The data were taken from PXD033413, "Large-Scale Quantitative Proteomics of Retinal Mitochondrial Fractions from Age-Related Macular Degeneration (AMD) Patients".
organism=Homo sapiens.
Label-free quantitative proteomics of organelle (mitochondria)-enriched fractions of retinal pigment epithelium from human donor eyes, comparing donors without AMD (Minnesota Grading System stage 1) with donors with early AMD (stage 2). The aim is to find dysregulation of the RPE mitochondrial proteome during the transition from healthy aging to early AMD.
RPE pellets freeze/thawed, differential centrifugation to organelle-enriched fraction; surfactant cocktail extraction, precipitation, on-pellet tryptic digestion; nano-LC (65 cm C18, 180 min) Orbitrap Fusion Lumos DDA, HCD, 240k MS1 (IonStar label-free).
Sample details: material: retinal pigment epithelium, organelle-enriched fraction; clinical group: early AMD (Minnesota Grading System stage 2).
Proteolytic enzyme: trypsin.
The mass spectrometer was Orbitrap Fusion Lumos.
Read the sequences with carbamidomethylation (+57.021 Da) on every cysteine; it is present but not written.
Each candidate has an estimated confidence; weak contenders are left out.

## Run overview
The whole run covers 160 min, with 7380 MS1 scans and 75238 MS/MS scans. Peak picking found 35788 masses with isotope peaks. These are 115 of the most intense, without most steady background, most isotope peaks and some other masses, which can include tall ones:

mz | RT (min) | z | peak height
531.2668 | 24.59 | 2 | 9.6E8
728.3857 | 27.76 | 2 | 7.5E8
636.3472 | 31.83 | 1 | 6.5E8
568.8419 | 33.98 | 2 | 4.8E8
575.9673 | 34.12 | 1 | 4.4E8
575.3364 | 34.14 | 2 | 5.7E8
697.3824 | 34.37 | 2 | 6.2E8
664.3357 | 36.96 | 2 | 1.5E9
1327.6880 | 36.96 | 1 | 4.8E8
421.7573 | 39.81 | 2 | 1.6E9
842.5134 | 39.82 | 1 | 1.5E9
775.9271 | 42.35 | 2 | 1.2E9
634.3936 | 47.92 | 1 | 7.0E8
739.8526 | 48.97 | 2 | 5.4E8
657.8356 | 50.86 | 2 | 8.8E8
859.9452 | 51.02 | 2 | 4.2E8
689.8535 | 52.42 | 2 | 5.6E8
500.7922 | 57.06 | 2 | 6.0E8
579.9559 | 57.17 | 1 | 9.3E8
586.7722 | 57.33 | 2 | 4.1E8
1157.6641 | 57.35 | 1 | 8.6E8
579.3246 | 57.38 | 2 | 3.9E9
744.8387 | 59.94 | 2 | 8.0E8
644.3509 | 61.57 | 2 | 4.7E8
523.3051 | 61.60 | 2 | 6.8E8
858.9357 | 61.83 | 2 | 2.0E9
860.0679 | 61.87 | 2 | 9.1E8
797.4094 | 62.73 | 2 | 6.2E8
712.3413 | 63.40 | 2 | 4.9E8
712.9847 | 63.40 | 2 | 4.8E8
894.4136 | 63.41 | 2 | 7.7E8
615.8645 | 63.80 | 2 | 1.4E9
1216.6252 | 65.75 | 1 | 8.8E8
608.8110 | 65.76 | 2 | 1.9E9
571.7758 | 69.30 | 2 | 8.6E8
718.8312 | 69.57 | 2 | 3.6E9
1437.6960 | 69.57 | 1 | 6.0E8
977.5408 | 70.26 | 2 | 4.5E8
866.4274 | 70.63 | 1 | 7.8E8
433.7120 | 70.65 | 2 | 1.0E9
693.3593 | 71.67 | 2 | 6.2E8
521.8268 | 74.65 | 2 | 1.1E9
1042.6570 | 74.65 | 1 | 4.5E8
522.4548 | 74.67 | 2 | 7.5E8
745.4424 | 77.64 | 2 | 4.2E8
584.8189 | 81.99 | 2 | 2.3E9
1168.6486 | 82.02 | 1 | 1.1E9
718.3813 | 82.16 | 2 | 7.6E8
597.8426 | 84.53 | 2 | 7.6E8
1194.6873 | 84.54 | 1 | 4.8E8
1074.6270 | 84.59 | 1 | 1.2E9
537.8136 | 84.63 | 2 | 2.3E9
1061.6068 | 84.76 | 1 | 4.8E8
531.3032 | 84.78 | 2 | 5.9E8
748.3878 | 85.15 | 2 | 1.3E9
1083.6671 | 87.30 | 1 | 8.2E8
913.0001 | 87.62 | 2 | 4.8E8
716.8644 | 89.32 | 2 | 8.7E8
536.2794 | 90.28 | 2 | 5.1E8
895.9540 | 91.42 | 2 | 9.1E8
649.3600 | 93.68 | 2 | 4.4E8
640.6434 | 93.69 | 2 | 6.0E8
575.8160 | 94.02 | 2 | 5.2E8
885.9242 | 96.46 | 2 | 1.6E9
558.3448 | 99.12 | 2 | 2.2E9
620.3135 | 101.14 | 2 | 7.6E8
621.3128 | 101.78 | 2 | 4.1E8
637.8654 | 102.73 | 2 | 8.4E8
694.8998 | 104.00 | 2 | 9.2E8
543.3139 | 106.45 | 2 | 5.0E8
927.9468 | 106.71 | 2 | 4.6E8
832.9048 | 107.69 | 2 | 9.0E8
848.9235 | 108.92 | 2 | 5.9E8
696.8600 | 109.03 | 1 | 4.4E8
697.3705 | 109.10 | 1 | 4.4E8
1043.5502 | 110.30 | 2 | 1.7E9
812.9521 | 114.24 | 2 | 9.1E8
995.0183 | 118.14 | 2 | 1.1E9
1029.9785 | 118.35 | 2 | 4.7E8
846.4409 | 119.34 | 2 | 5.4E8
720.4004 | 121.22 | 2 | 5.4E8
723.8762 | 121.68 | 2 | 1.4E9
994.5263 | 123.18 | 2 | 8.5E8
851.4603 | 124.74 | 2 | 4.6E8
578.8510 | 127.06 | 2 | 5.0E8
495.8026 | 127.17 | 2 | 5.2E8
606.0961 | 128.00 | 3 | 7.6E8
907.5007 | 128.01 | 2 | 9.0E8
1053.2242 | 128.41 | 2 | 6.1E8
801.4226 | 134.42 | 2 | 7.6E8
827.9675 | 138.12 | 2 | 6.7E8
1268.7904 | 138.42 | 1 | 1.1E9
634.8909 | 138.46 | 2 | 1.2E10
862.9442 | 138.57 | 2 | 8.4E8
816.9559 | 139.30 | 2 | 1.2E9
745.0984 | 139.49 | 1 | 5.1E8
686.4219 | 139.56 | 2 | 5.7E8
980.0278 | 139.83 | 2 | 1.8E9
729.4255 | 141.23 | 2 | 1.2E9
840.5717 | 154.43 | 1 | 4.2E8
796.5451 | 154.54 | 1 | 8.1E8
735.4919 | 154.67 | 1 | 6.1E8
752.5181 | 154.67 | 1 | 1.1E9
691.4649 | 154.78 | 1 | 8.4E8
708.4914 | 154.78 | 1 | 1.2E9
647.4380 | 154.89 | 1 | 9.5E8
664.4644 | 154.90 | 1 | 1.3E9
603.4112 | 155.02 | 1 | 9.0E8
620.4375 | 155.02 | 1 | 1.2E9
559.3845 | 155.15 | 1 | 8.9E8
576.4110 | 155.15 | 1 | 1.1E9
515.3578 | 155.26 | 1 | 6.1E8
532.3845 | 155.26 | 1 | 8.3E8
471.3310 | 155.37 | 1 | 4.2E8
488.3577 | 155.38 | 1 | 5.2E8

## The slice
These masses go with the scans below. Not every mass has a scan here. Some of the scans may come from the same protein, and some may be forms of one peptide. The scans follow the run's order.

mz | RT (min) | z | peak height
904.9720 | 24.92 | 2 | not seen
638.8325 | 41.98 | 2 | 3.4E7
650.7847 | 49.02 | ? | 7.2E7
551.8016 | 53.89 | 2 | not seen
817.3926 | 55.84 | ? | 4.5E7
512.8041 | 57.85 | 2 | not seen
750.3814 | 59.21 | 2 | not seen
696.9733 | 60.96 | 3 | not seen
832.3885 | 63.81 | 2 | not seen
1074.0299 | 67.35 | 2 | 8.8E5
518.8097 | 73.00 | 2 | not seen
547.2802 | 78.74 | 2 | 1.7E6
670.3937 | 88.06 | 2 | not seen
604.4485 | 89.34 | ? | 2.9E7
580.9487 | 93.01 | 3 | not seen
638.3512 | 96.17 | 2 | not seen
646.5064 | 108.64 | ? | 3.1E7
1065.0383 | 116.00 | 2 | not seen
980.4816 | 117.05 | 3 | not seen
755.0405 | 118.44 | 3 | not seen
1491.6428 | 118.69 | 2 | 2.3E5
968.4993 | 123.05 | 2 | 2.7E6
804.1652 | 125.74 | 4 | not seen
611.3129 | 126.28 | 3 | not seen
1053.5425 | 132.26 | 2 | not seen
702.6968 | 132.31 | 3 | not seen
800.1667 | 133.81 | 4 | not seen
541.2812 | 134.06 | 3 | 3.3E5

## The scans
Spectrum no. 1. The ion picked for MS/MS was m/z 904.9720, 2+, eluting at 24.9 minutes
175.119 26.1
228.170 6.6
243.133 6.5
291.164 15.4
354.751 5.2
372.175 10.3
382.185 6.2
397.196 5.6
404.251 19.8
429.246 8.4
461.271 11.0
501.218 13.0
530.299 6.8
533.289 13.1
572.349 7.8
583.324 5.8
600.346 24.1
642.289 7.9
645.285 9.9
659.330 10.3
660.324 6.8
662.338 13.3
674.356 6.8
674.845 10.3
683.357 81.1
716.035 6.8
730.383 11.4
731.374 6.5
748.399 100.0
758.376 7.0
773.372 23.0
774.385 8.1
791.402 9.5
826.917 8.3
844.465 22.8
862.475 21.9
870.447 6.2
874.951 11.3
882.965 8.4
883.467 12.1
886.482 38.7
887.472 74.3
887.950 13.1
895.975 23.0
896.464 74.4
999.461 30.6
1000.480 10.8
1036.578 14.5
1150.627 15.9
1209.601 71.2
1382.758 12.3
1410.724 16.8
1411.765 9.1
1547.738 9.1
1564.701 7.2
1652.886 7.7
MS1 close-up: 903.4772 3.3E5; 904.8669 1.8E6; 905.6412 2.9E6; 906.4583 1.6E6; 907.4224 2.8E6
Annotated peaks:
  175.12 y1
  228.17 b2
  382.19 y3-NH3
  572.35 a5
  583.32 b5-NH3
  600.35 b5
  642.29 y5-NH3
  659.33 y5
  674.36 y11-H2O(2+)
  674.85 y11-NH3(2+)
  683.36 y11(2+)
  773.37 y6
  791.40 y13(2+)
  895.98 p-H2O(2+)
  896.46 p-NH3(2+)
  999.46 y8
  1036.58 b9
  1150.63 b10
  1209.60 y10
  1410.72 b12
Candidates:
1. VKTDRPLPENPYHSR | almost certain, 99%
Source protein: NADH dehydrogenase [ubiquinone] 1 alpha subcomplex subunit 8 (NDUFA8, P51970)

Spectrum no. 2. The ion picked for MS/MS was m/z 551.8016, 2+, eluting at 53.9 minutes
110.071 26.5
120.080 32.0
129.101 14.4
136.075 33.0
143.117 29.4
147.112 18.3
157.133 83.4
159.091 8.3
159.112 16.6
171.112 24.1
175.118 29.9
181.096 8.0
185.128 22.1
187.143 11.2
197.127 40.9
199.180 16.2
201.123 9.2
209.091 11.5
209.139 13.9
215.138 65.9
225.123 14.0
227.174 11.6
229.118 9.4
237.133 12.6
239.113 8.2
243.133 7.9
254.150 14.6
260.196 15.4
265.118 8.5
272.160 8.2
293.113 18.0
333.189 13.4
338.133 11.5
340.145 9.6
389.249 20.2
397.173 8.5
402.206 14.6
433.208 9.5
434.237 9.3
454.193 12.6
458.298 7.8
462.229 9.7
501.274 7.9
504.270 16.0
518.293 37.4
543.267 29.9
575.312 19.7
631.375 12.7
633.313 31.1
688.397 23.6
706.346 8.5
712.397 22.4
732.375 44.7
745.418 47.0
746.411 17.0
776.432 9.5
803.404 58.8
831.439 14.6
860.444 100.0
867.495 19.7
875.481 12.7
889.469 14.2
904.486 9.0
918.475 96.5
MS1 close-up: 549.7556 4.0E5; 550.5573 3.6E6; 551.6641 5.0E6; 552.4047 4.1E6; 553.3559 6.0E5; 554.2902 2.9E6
Annotated peaks:
  129.10 y1-H2O
  147.11 y1
  157.13 a2
  185.13 b2
  254.15 b3-H2O
  260.20 y2
  272.16 b3
  504.27 y4
  633.31 y5
  732.38 y6
  831.44 y7
  918.48 y8
Candidates:
1. AISVVEEDLK | almost certain, 99%
Source protein: Transport and Golgi organization protein 1 homolog (MIA3, Q5JRA6)

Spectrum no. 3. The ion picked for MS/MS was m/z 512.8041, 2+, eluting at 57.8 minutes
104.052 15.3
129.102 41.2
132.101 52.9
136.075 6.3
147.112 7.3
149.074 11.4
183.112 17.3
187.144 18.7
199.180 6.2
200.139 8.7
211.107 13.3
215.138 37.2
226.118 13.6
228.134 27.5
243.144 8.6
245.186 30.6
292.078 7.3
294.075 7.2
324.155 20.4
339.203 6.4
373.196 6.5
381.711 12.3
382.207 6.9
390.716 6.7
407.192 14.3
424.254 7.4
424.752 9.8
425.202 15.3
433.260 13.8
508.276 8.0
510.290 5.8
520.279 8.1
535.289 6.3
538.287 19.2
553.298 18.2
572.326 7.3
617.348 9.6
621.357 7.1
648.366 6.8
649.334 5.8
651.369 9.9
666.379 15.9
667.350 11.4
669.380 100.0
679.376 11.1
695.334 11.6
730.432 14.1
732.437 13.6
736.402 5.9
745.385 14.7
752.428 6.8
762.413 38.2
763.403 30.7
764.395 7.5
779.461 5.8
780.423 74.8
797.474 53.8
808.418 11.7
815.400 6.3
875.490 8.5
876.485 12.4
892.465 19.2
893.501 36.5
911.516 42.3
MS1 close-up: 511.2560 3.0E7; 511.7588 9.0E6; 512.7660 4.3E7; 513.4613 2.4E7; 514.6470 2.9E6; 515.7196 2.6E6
Annotated peaks:
  132.10 y1
  187.14 int. TL-CO
  200.14 a2
  211.11 b2-NH3
  215.14 int. TL
  228.13 b2
  243.14 int. NK
  245.19 y2
  324.16 int. PPE
  339.20 b3-NH3
  381.71 b7-H2O(2+)
  390.72 b7(2+)
  425.20 int. PPET
  538.29 int. PPETL
  572.33 y5
  651.37 y6-H2O
  669.38 y6
  679.38 b6
  752.43 a7
  762.41 b7-H2O
  763.40 b7-NH3
  779.46 y7-H2O
  780.42 b7
  797.47 y7
  875.49 b8-H2O
  876.49 b8-NH3
  893.50 b8
  911.52 y8
Candidates:
1. LNKPPETLI | almost certain, 99%
Source protein: Cytochrome b5 (CYB5A, P00167)

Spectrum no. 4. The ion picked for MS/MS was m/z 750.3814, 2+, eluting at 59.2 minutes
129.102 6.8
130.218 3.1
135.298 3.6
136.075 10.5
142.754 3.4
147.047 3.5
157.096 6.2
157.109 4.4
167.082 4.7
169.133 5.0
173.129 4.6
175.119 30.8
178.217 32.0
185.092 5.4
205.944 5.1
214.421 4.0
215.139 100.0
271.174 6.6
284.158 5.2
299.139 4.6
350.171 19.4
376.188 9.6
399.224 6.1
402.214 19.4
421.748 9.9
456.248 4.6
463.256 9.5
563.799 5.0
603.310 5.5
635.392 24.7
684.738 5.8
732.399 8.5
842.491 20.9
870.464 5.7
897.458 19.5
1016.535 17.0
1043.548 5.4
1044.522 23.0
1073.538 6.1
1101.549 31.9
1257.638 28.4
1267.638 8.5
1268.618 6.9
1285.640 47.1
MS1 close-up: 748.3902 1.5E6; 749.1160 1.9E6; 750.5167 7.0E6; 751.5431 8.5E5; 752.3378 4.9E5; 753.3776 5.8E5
Annotated peaks:
  157.10 int. PS-CO
  167.08 int. PS-H2O
  185.09 int. PS
  215.14 y2
  284.16 y3-H2O
  399.22 y4
  456.25 y5
  603.31 y6
  897.46 b9
  1016.54 a10
  1044.52 b10
  1101.55 b11
  1257.64 a13
  1267.64 b13-H2O
  1268.62 b13-NH3
  1285.64 b13
Candidates:
1. RGPLSQNGSFGPSPV | highly likely, 85%
2. another sequence or form | less likely, 15%
Source protein: Transport and Golgi organization protein 1 homolog (MIA3, Q5JRA6)

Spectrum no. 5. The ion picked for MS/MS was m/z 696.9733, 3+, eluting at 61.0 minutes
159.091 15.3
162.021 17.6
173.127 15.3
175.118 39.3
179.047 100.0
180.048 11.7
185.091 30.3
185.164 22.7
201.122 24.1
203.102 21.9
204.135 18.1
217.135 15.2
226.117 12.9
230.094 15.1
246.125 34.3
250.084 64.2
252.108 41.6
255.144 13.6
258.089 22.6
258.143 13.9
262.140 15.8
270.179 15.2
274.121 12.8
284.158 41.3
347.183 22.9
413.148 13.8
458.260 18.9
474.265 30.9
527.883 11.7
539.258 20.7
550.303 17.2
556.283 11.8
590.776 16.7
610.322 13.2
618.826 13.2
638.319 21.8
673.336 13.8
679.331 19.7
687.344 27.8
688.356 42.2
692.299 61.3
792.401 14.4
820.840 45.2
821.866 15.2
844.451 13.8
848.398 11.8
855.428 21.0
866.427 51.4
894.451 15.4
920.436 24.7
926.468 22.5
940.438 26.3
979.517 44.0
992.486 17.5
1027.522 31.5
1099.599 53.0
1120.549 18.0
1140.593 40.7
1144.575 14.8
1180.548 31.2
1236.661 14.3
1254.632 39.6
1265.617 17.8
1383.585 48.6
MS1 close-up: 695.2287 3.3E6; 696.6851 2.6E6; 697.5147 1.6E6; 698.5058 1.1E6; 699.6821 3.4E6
Annotated peaks:
  175.12 y1
  185.09 b2-H2O
  203.10 b2
  284.16 b3-H2O
  474.27 y4
  688.36 y6
  692.30 y12(2+)
  820.84 y14(2+)
  940.44 y8
  1383.59 y12
Candidates:
1. TTVFPCPGCEHDVDLGER | highly likely, 90%
Source protein: E3 ubiquitin-protein ligase TRIM36 (TRIM36, Q9NQ86)

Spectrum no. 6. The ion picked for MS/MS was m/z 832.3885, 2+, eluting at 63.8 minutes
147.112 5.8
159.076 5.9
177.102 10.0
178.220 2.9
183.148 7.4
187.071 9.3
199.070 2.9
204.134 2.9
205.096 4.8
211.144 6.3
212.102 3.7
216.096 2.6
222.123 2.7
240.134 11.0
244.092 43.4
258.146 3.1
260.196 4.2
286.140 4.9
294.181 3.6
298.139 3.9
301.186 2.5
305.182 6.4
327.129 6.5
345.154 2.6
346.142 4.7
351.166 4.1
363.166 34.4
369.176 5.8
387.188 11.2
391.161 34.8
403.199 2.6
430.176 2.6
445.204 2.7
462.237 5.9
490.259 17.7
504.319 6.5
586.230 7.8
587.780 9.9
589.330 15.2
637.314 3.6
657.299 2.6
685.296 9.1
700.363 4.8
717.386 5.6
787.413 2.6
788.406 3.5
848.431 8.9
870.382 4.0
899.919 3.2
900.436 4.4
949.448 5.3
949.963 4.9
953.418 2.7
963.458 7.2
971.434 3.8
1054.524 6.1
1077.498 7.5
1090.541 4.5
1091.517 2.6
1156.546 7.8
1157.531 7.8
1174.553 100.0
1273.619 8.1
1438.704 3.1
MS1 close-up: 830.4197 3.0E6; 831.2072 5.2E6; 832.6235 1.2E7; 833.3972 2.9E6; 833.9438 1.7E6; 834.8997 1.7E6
Annotated peaks:
  147.11 y1
  159.08 a2
  177.10 int. GF-CO
  187.07 b2
  204.13 y2
  205.10 int. GF
  212.10 int. PN
  216.10 a3
  244.09 b3
  305.18 y3
  327.13 int. PND
  363.17 a4
  391.16 b4
  490.26 y5
  586.23 int. PNDMQ
  587.78 y11(2+)
  589.33 y6
  637.31 y12(2+)
  685.30 int. PNDMQV
  700.36 y7-NH3
  717.39 y7
  848.43 y8
  963.46 y9
  1077.50 y10
  1156.55 y11-H2O
  1157.53 y11-NH3
  1174.55 y11
  1273.62 y12
Candidates:
1. DAGFVPNDMQVGQTGK | almost certain, 99%
Source protein: Electron transfer flavoprotein subunit alpha, mitochondrial (ETFA, P13804)

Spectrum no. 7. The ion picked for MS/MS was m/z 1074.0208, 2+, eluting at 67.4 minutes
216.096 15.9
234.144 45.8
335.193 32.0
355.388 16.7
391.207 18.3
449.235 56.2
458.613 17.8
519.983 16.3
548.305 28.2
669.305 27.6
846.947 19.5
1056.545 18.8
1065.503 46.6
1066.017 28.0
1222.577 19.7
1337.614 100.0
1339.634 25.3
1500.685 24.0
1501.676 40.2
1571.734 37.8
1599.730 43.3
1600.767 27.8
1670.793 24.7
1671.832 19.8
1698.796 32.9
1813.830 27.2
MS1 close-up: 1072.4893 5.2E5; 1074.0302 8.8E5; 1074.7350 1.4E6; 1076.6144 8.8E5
Annotated peaks:
  216.10 int. NT
  234.14 y2
  335.19 y3
  391.21 b3
  449.24 y4
  548.31 y5
  669.31 b12(2+)
  1065.50 p-NH3(2+)
  1222.58 b11
  1337.61 b12
  1500.69 b13
  1501.68 b13 iso1
  1571.73 y14-NH3
  1599.73 b14
  1698.80 b15
Candidates:
1. SFRPAAQTSFEDYVVNTSK | highly likely, 90%
Source protein: E3 ubiquitin-protein ligase TRIM36 (TRIM36, Q9NQ86)

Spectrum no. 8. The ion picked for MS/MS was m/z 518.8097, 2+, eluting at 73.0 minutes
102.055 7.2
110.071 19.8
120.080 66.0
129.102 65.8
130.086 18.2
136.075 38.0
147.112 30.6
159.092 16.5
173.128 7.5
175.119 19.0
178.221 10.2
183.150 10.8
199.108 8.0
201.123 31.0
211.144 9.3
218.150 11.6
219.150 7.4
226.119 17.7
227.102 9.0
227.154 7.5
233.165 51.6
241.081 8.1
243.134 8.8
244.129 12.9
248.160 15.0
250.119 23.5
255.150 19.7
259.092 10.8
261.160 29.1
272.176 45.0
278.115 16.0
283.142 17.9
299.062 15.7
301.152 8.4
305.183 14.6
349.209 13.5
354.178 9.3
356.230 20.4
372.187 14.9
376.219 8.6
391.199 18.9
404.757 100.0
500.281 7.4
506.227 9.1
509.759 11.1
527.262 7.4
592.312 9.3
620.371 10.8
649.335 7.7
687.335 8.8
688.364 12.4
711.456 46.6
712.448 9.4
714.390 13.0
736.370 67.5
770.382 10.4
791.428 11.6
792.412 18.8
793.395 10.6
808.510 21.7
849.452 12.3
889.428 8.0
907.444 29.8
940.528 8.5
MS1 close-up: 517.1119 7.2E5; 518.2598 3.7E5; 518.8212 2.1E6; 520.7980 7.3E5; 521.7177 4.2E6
Annotated peaks:
  175.12 y1
  201.12 a2
  356.23 y6(2+)
  404.76 y7(2+)
  711.46 y6
  808.51 y7
Candidates:
1. DLPPLVVQR | highly likely, 90%
Source protein: Biogenesis of lysosome-related organelles complex 1 subunit 3 (BLOC1S3, Q6QNY0)

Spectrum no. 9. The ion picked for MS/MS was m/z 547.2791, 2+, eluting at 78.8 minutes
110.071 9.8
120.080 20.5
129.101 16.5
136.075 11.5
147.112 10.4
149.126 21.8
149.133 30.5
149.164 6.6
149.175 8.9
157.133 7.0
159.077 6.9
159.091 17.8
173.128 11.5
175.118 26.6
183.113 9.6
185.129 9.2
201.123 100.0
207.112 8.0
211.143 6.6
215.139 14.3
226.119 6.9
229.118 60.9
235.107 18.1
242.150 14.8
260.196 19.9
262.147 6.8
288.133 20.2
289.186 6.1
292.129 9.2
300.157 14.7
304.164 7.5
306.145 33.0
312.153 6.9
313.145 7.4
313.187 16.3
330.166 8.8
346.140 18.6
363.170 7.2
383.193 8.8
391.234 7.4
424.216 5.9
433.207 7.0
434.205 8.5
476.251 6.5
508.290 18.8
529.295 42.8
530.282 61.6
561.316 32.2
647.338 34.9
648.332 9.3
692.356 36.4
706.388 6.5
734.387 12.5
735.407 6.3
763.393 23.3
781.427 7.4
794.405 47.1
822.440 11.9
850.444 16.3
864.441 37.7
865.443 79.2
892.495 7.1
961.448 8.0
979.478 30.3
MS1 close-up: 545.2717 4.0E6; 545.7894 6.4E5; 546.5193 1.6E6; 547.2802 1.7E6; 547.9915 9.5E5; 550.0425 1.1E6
Annotated peaks:
  120.08 F immonium
  175.12 y1
  201.12 a2
  229.12 b2
  300.16 b3
  304.16 y2
  424.22 y7-H2O(2+)
  433.21 y3
  647.34 y5
  794.41 y6
  865.44 y7
Candidates:
1. DLAFTLEER | highly likely, 90%
Source protein: NADP-dependent malic enzyme (ME1, P48163)
Likely co-fragmented peptide: LDTAMWLSR, 2+, precursor 546.78. Ions: b3 330.17, y4 561.32, y5 692.36, y6 763.39, y7 864.44

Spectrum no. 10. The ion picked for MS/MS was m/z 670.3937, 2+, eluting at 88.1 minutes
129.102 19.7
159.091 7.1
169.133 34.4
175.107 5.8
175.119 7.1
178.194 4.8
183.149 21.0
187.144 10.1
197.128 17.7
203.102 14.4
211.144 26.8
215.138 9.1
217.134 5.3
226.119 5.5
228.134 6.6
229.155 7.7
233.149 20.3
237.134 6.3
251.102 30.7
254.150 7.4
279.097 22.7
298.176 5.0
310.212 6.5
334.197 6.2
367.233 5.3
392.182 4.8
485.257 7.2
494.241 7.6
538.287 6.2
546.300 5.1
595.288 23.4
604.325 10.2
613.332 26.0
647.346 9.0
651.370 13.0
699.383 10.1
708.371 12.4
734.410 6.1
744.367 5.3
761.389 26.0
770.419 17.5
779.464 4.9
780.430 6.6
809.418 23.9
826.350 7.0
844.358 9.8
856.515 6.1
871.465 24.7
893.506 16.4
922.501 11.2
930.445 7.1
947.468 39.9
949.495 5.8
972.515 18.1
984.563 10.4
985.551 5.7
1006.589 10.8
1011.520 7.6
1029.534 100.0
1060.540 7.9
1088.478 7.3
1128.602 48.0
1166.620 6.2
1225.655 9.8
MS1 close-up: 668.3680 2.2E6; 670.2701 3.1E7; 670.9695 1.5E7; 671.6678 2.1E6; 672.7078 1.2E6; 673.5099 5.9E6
Compared with scan 3, this peptide measures about 315.18 Da heavier. Shared peaks include that scan's b2, b7 and b8. Moved by the same mass: scan 3's y6 to 984.56 (y9 here).
Annotated peaks:
  215.14 y2-H2O
  228.13 b2
  233.15 y2
  334.20 y3
  780.43 b7
  893.51 b8
  984.56 y9
  1006.59 b9
Candidates:
1. LNKPPETLITTI | highly likely, 85%
2. another sequence or form | less likely, 15%
Source protein: Cytochrome b5 (CYB5A, P00167)

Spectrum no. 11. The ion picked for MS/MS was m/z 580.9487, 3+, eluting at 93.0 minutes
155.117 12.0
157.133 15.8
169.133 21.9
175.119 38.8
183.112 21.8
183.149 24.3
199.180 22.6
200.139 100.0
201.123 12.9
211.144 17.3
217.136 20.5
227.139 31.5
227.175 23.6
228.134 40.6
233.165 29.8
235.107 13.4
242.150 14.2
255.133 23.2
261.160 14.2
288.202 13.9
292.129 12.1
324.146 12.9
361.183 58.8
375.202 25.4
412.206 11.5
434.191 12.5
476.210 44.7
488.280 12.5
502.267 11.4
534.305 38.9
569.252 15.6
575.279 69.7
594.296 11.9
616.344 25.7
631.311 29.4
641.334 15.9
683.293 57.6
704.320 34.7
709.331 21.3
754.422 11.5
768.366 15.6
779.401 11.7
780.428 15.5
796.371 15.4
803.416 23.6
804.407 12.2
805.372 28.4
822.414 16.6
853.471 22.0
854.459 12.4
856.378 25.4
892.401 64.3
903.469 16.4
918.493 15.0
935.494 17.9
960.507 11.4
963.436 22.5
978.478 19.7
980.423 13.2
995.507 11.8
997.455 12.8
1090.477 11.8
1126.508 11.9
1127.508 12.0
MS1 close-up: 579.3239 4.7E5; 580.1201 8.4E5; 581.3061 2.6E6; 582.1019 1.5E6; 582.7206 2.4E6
Annotated peaks:
  175.12 y1
  183.15 a2
  211.14 b2
  292.13 int. YGA
  502.27 b5
  569.25 y4
  575.28 p-NH3(3+)
  631.31 b6
  683.29 y5
  796.37 y6
  892.40 y7-H2O
  980.42 y8-NH3
  997.46 y8
Candidates:
1. PLYGAELSNLNCFSR | almost certain, 99%
Source protein: Neuronal acetylcholine receptor subunit alpha-3 (CHRNA3, P32297)

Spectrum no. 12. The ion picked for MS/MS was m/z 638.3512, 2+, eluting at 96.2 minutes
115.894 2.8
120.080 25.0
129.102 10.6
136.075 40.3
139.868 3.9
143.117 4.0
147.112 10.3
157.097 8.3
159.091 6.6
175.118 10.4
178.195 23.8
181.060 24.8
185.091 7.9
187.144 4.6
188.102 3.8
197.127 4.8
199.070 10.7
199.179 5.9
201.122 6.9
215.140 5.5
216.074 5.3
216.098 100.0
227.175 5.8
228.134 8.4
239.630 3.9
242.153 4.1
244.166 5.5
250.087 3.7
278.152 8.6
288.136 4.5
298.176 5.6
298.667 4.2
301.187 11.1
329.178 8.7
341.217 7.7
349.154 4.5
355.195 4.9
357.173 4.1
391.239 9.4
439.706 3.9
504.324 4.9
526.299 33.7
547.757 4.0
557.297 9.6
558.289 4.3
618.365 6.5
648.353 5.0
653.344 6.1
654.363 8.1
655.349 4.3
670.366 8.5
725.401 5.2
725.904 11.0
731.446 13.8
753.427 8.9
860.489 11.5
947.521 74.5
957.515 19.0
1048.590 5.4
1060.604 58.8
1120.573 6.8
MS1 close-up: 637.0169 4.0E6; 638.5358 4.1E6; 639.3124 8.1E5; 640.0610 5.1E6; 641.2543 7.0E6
Annotated peaks:
  129.10 y1-H2O
  147.11 y1
  188.10 a2
  199.07 b2-NH3
  199.18 int. LL-CO
  201.12 int. IS
  216.10 b2
  227.18 int. LL
  228.13 int. LN
  278.15 y2
  301.19 a3
  329.18 b3
  341.22 int. LNL
  357.17 int. ELN
  391.24 y3
  504.32 y4
  618.37 y5
  731.45 y6
  860.49 y7
  947.52 y8
  1060.60 y9
Candidates:
1. SQISELNLLMK | almost certain, 99%
Source protein: E3 ubiquitin-protein ligase TRIM36 (TRIM36, Q9NQ86)

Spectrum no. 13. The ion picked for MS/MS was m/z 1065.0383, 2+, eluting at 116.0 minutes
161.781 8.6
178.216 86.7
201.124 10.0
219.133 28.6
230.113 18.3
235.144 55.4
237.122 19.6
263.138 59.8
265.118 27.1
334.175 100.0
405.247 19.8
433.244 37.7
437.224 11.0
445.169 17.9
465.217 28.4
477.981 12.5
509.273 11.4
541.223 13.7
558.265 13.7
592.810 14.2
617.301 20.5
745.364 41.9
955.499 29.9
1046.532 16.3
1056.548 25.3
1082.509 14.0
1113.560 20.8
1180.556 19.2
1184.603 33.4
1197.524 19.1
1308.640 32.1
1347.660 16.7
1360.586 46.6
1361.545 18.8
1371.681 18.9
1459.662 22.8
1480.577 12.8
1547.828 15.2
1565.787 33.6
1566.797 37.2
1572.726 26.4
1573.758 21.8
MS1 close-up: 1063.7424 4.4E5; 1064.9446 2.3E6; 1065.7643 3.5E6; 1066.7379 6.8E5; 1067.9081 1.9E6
Annotated peaks:
  201.12 y2-H2O
  219.13 y2
  230.11 int. TGA
  235.14 a2
  263.14 b2
  334.18 b3
  405.25 a4
  433.24 b4
  617.30 int. PPHIGD
  1308.64 b12
  1371.68 y13
  1565.79 y15
  1566.80 y15 iso1
Candidates:
1. YVAVMPPHIGDQPLTGAYTV | highly likely, 90%
Source protein: Flavin reductase (NADPH) (BLVRB, P30043)

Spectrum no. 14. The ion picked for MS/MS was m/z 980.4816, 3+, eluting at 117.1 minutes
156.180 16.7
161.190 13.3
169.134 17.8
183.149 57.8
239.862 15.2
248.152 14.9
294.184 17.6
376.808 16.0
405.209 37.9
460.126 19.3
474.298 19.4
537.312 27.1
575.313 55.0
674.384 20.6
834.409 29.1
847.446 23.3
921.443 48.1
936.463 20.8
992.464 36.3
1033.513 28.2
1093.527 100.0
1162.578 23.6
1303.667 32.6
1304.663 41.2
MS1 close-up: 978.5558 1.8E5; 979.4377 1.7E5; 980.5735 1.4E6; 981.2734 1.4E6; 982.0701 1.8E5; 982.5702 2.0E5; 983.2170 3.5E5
Annotated peaks:
  169.13 a2
  405.21 y4
  575.31 y6
  674.38 y7
  834.41 y8
  847.45 b7
  921.44 y9
  992.46 y10
  1033.51 b8
  1093.53 y11
  1303.67 y13
  1304.66 y13 iso1
Candidates:
1. VPVLDHWWQTETGSPITASCVGLGNSK | highly likely, 90%
Source protein: Acyl-CoA synthetase short-chain family member 3, mitochondrial (ACSS3, Q9H6R3)

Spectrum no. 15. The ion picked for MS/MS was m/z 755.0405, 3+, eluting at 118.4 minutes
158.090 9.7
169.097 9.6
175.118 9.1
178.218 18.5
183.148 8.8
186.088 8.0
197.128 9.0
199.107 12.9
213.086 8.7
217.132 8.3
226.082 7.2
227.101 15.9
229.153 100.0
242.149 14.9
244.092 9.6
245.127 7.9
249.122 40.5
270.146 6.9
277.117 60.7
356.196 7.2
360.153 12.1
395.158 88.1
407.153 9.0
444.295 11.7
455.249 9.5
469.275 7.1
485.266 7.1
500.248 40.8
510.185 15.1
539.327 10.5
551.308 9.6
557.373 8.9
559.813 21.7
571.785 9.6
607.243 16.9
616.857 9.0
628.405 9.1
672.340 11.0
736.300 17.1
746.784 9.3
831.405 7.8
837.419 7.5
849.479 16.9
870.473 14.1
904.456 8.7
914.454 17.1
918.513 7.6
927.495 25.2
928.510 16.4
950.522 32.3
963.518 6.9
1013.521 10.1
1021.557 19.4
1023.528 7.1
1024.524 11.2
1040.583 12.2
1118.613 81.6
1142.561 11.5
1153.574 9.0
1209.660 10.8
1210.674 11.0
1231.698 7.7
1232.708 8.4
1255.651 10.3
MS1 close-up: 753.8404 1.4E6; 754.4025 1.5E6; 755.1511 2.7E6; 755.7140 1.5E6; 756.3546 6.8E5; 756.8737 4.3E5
Annotated peaks:
  158.09 a2
  186.09 b2
  229.15 y2
  455.25 y4
  571.79 b10(2+)
  831.41 b14(2+)
  914.45 b8
  1013.52 b9
  1142.56 b10
  1255.65 b11
Candidates:
1. NALKQETEVELYNEFPEPI | highly likely, 90%
Source protein: Ras-related protein Rab-7a (RAB7A, P51149)

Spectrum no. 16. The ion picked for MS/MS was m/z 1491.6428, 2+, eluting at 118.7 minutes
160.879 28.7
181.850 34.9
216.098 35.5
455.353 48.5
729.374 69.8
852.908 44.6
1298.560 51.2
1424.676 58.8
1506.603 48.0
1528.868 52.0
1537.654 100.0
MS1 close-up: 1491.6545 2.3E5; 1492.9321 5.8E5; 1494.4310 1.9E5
Annotated peaks:
  216.10 b2
  729.37 y6
  1537.65 y12
Candidates:
1. SQMYSTDYDQILPDCYSWPEEVQK | about even, 60%
2. another sequence or form | about even, 40%
Source protein: NADP-dependent malic enzyme (ME1, P48163), if the peptide is right

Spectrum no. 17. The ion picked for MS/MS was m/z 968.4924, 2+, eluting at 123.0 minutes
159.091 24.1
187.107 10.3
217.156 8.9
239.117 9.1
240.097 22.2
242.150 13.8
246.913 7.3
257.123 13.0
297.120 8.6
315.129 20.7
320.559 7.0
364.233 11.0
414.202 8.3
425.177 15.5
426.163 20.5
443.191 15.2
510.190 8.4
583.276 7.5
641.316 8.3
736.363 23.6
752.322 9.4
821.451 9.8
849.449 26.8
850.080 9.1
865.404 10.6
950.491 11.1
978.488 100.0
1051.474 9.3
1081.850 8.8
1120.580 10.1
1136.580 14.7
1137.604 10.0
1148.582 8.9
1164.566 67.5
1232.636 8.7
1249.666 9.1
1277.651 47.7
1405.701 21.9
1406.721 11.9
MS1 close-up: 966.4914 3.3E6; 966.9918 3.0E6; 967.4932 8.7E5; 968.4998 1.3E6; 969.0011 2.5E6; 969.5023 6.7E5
Annotated peaks:
  159.09 W immonium
  217.16 y2
  242.15 int. LQ
  257.12 int. QQ
  315.13 int. QAD
  364.23 b3
  443.19 int. QQAD
  641.32 y6-H2O
  736.36 b6
  821.45 a7
  849.45 b7
  950.49 a8
  978.49 b8
  1164.57 b9
  1277.65 b10
  1405.70 b11
Candidates:
1. LIHEQDLEWLQQADVV | almost certain, 99%
Source protein: 5-hydroxymethyl-dUMP N-hydrolase (DNPH1, O43598)

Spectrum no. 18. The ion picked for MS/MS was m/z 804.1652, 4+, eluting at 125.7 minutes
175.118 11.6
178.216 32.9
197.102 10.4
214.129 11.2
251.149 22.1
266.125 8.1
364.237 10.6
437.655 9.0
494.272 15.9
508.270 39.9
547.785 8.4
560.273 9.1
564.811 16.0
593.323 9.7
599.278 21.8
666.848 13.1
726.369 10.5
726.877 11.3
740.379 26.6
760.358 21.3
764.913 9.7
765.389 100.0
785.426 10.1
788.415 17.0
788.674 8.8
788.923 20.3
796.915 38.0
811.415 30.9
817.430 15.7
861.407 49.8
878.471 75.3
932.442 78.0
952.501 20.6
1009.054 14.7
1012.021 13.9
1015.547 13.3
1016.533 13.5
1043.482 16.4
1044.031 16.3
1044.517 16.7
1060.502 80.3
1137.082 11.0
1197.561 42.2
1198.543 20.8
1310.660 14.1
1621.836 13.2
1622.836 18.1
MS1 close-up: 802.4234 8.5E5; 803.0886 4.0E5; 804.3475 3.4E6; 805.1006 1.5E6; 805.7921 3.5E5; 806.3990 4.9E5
Annotated peaks:
  175.12 y1
  197.10 b2-NH3
  214.13 b2
  251.15 int. LH
  266.13 int. HQ
  364.24 int. LHL
  508.27 b9(2+)
  560.27 y4
  564.81 b10(2+)
  593.32 b11(2+)
  599.28 y10(2+)
  666.85 b12(2+)
  740.38 b13(2+)
  760.36 y6
  765.39 b7
  788.42 b14-NH3(2+)
  788.92 b14-NH3(2+) iso1
  796.92 b14(2+)
  811.42 y14(2+)
  861.41 y7
  878.47 b8
  932.44 y8
  952.50 b17(2+)
  1009.05 b18(2+)
  1015.55 b9
  1043.48 y9-NH3
  1060.50 y9
  1197.56 y10
  1310.66 y11
  1621.84 y14
  1622.84 y14 iso1
Candidates:
1. GRPEPLDLHLGM[Oxidation]FLPTLLHQATAEQQER | almost certain, 99%
Source protein: Isoform 2 of Peroxisomal acyl-coenzyme A oxidase 1 (ACOX1, Q15067-2) (or a close relative)

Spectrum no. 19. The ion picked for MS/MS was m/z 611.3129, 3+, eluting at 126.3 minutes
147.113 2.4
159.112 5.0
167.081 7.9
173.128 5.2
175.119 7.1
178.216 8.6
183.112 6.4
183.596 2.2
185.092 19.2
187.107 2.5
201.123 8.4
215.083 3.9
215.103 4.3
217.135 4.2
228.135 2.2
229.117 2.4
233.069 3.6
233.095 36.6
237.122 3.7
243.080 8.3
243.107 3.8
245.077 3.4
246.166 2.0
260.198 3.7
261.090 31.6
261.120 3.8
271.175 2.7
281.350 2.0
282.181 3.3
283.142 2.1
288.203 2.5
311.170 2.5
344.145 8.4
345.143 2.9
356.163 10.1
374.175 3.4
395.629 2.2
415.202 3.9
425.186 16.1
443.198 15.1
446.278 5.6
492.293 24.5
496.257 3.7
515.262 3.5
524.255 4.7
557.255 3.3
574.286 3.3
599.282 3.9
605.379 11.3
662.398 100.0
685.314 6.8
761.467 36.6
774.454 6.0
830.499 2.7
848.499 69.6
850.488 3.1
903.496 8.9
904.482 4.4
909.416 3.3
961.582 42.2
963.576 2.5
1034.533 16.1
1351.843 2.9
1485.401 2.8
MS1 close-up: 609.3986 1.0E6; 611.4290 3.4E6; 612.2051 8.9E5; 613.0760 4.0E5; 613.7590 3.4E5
Annotated peaks:
  147.11 y1
  187.11 a2
  215.10 b2
  260.20 y2
  344.15 b3
  446.28 y3
  557.26 b5
  685.31 b6
  774.45 y6
  903.50 y7
  1034.53 y8
Candidates:
1. VDEVNQIMETNLWLK | highly likely, 90%
Source protein: Neuronal acetylcholine receptor subunit alpha-3 (CHRNA3, P32297)
Likely co-fragmented peptide: EMLSVGLGFLR, 2+, precursor 611.34. Ions: y1 175.12, b2 261.09, y2 288.20, b3 374.18, y4 492.29, y5 605.38, y6 662.40, y7 761.47, y8 848.50, y9 961.58

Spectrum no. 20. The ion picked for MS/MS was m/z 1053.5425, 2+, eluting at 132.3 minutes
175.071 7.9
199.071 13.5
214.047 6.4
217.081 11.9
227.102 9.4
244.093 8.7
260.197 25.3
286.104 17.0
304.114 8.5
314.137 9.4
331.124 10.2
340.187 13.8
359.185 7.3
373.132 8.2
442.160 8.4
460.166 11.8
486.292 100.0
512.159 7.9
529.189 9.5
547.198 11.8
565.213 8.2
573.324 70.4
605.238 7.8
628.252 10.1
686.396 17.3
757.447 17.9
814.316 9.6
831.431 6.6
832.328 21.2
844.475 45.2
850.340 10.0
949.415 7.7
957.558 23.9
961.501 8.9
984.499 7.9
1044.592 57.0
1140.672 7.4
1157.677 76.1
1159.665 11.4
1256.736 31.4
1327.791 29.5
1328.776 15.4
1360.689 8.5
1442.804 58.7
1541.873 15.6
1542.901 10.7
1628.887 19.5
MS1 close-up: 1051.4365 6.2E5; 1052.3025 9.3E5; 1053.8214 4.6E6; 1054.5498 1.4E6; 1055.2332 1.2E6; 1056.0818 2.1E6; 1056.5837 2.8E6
Annotated peaks:
  175.07 b2
  199.07 int. SE-H2O
  217.08 int. SE
  227.10 int. PE
  244.09 b3-H2O
  260.20 y2
  286.10 int. SSE-H2O
  304.11 int. SSE
  331.12 b4-H2O
  340.19 int. PEI
  460.17 b5-H2O
  486.29 y4
  547.20 b6-H2O
  565.21 b6
  573.32 y5
  686.40 y6
  757.45 y7
  832.33 b9-H2O
  844.48 y8
  850.34 b9
  949.42 b10
  957.56 y9
  1044.59 y10
  1157.68 y11
  1256.74 y12
  1327.79 y13
  1442.80 y14
  1541.87 y15
  1628.89 y16
Candidates:
1. SSSSESVDAVLSLSALSPEIK | almost certain, 99%
Source protein: Neuronal acetylcholine receptor subunit alpha-3 (CHRNA3, P32297)

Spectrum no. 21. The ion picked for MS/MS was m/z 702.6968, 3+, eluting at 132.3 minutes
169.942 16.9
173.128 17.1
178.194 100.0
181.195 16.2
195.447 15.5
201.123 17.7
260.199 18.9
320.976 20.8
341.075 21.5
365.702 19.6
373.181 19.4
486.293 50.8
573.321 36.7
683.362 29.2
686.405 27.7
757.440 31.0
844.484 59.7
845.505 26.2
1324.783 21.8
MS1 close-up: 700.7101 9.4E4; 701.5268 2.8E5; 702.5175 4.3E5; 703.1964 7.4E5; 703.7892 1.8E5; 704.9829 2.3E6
The same neutral mass as scan 20, at another charge and at about the same time. The peaks in common include scan 20's y2, y4, y5, y6, y7 and y8.
Annotated peaks:
  260.20 y2
  486.29 y4
  573.32 y5
  686.41 y6
  757.44 y7
  844.48 y8
Candidates:
1. SSSSESVDAVLSLSALSPEIK | highly likely, 90%
Source protein: Neuronal acetylcholine receptor subunit alpha-3 (CHRNA3, P32297)

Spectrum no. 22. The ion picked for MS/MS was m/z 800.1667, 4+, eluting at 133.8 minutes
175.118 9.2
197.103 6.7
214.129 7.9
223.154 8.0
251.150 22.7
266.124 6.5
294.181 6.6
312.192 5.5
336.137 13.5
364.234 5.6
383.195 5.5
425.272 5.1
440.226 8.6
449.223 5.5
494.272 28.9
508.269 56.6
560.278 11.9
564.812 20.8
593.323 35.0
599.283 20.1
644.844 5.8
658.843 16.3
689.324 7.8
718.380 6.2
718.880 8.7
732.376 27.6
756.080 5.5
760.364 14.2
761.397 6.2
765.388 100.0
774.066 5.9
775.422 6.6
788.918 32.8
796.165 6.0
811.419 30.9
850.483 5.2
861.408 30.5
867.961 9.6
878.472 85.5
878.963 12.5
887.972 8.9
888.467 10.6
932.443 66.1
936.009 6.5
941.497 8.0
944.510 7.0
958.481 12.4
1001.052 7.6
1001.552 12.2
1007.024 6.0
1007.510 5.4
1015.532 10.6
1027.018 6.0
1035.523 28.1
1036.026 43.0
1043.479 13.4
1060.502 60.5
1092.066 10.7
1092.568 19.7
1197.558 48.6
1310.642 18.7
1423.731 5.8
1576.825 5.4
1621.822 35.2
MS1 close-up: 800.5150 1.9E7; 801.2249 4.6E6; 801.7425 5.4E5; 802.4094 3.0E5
Against scan 18, this peptide measures about 15.99 Da lighter. The peaks in common include scan 18's y7, y8, y9, y10, y10(2+), y11, y14 and y14(2+). Moved by the same mass, divided by the ion's charge: scan 18's b12(2+) to 658.84, b13(2+) to 732.38, b14(2+) to 788.92, b17(2+) to 944.51, b18(2+) to 1001.05.
Annotated peaks:
  175.12 y1
  197.10 b2-NH3
  214.13 b2
  223.15 int. LH-CO
  251.15 int. LH
  266.12 int. HQ
  294.18 int. LPT-H2O
  312.19 int. LPT
  336.14 int. GMF
  364.23 int. LHL
  383.20 b7(2+)
  440.23 b4
  449.22 int. LGMF
  508.27 b9(2+)
  560.28 y4
  564.81 b10(2+)
  593.32 b11(2+)
  599.28 y10(2+)
  658.84 b12(2+)
  689.32 y5
  732.38 b13(2+)
  756.08 b20(3+)
  760.36 y6
  765.39 b7
  774.07 y20(3+)
  788.92 b14(2+)
  811.42 y14(2+)
  850.48 a8
  861.41 y7
  867.96 y15(2+)
  878.47 b8
  878.96 b16-H2O(2+)
  887.97 b16(2+)
  888.47 b16(2+) iso1
  932.44 y8
  941.50 y16(2+)
  944.51 b17(2+)
  1001.05 b18(2+)
  1001.55 b18(2+) iso1
  1007.02 y17(2+)
  1015.53 b9
  1027.02 y18-NH3(2+)
  1035.52 y18(2+)
  1036.03 y18(2+) iso1
  1043.48 y9-NH3
  1060.50 y9
  1092.07 y19(2+)
  1092.57 y19(2+) iso1
  1197.56 y10
  1310.64 y11
  1423.73 y12
  1576.83 b14
  1621.82 y14
Candidates:
1. GRPEPLDLHLGMFLPTLLHQATAEQQER | almost certain, 99%
Source protein: Isoform 2 of Peroxisomal acyl-coenzyme A oxidase 1 (ACOX1, Q15067-2) (or a close relative)

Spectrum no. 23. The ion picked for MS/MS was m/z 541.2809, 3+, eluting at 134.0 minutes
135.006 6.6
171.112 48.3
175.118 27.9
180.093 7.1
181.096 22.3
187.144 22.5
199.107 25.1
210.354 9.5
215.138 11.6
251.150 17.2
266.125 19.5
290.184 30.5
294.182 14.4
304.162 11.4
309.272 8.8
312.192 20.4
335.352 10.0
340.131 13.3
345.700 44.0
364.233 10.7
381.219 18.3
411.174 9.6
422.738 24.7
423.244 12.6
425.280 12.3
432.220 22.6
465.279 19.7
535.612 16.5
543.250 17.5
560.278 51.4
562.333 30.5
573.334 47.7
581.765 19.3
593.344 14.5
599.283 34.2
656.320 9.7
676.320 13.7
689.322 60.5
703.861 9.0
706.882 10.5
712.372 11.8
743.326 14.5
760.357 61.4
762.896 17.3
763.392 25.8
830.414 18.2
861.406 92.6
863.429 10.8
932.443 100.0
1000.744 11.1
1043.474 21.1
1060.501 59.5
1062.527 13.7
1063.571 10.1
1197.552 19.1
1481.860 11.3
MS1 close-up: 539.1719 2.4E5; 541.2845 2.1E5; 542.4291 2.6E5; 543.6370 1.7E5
Relative to scan 22, the neutral mass is about 1575.82 Da lighter. The peaks in common include scan 22's y4, y5, y6, y7, y8, y9, y10 and y10(2+).
Annotated peaks:
  171.11 a2
  175.12 y1
  181.10 b2-H2O
  187.14 int. TL-CO
  199.11 b2
  215.14 int. TL
  251.15 int. LH
  266.13 int. HQ
  294.18 b3-H2O
  304.16 y2
  312.19 b3
  345.70 b6(2+)
  364.23 int. LLH
  381.22 b7(2+)
  422.74 b8-H2O(2+)
  425.28 b4
  432.22 y3
  465.28 int. TLLH
  543.25 y4-NH3
  560.28 y4
  562.33 b5
  599.28 y10(2+)
  689.32 y5
  703.86 y12-NH3(2+)
  712.37 y12(2+)
  743.33 y6-NH3
  760.36 y6
  762.90 y13(2+)
  763.39 y13(2+) iso1
  861.41 y7
  932.44 y8
  1043.47 y9-NH3
  1060.50 y9
  1197.55 y10
Candidates:
1. PTLLHQATAEQQER | almost certain, 99%
Source protein: Isoform 2 of Peroxisomal acyl-coenzyme A oxidase 1 (ACOX1, Q15067-2) (or a close relative)

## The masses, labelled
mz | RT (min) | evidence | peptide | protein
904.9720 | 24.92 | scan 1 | VKTDRPLPENPYHSR | NDUFA8
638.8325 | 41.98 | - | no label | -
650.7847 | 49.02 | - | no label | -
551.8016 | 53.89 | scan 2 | AISVVEEDLK | MIA3
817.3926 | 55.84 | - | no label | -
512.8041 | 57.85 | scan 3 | LNKPPETLI | CYB5A
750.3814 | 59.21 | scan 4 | RGPLSQNGSFGPSPV | MIA3
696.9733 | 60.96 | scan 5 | TTVFPCPGCEHDVDLGER | TRIM36
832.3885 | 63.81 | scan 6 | DAGFVPNDMQVGQTGK | ETFA
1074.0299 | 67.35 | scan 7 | SFRPAAQTSFEDYVVNTSK | TRIM36
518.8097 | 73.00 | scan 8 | DLPPLVVQR | BLOC1S3
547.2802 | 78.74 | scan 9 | DLAFTLEER | ME1
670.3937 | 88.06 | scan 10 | LNKPPETLITTI | CYB5A
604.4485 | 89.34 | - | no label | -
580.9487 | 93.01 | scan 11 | PLYGAELSNLNCFSR | CHRNA3
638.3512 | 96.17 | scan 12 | SQISELNLLMK | TRIM36
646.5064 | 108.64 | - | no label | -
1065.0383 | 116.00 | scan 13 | YVAVMPPHIGDQPLTGAYTV | BLVRB
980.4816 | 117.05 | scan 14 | VPVLDHWWQTETGSPITASCVGLGNSK | ACSS3
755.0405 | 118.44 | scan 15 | NALKQETEVELYNEFPEPI | RAB7A
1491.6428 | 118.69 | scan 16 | SQMYSTDYDQILPDCYSWPEEVQK (uncertain) | ME1, if the peptide is right
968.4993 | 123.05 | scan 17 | LIHEQDLEWLQQADVV | DNPH1
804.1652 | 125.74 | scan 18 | GRPEPLDLHLGM[Oxidation]FLPTLLHQATAEQQER | ACOX1 (or a close relative)
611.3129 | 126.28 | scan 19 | VDEVNQIMETNLWLK | CHRNA3
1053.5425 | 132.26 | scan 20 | SSSSESVDAVLSLSALSPEIK | CHRNA3
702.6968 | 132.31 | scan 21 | SSSSESVDAVLSLSALSPEIK | CHRNA3
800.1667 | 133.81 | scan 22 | GRPEPLDLHLGMFLPTLLHQATAEQQER | ACOX1 (or a close relative)
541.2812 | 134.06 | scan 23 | PTLLHQATAEQQER | ACOX1 (or a close relative)

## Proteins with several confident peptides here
- Scans 2 and 4: 2 peptides of Transport and Golgi organization protein 1 homolog (MIA3, Q5JRA6). These scans cover residues 1463-1472 and 1658-1672 of its 1907 residues.
- Scans 3 and 10: 2 peptides of Cytochrome b5 (CYB5A, P00167). These scans cover residues 92-103 of its 134 residues.
- Scans 5, 7 and 12: 3 peptides of E3 ubiquitin-protein ligase TRIM36 (TRIM36, Q9NQ86). These scans cover residues 110-127, 276-286 and 384-402 of its 728 residues.
- Scans 11, 19, 20 and 21: 3 peptides of Neuronal acetylcholine receptor subunit alpha-3 (CHRNA3, P32297). These scans cover residues 74-88, 371-385 and 422-442 of its 505 residues.
- Scans 18, 22 and 23: 2 peptides of Isoform 2 of Peroxisomal acyl-coenzyme A oxidase 1 (ACOX1, Q15067-2). These scans cover residues 95-122 of its 660 residues. Each could also come from a close relative.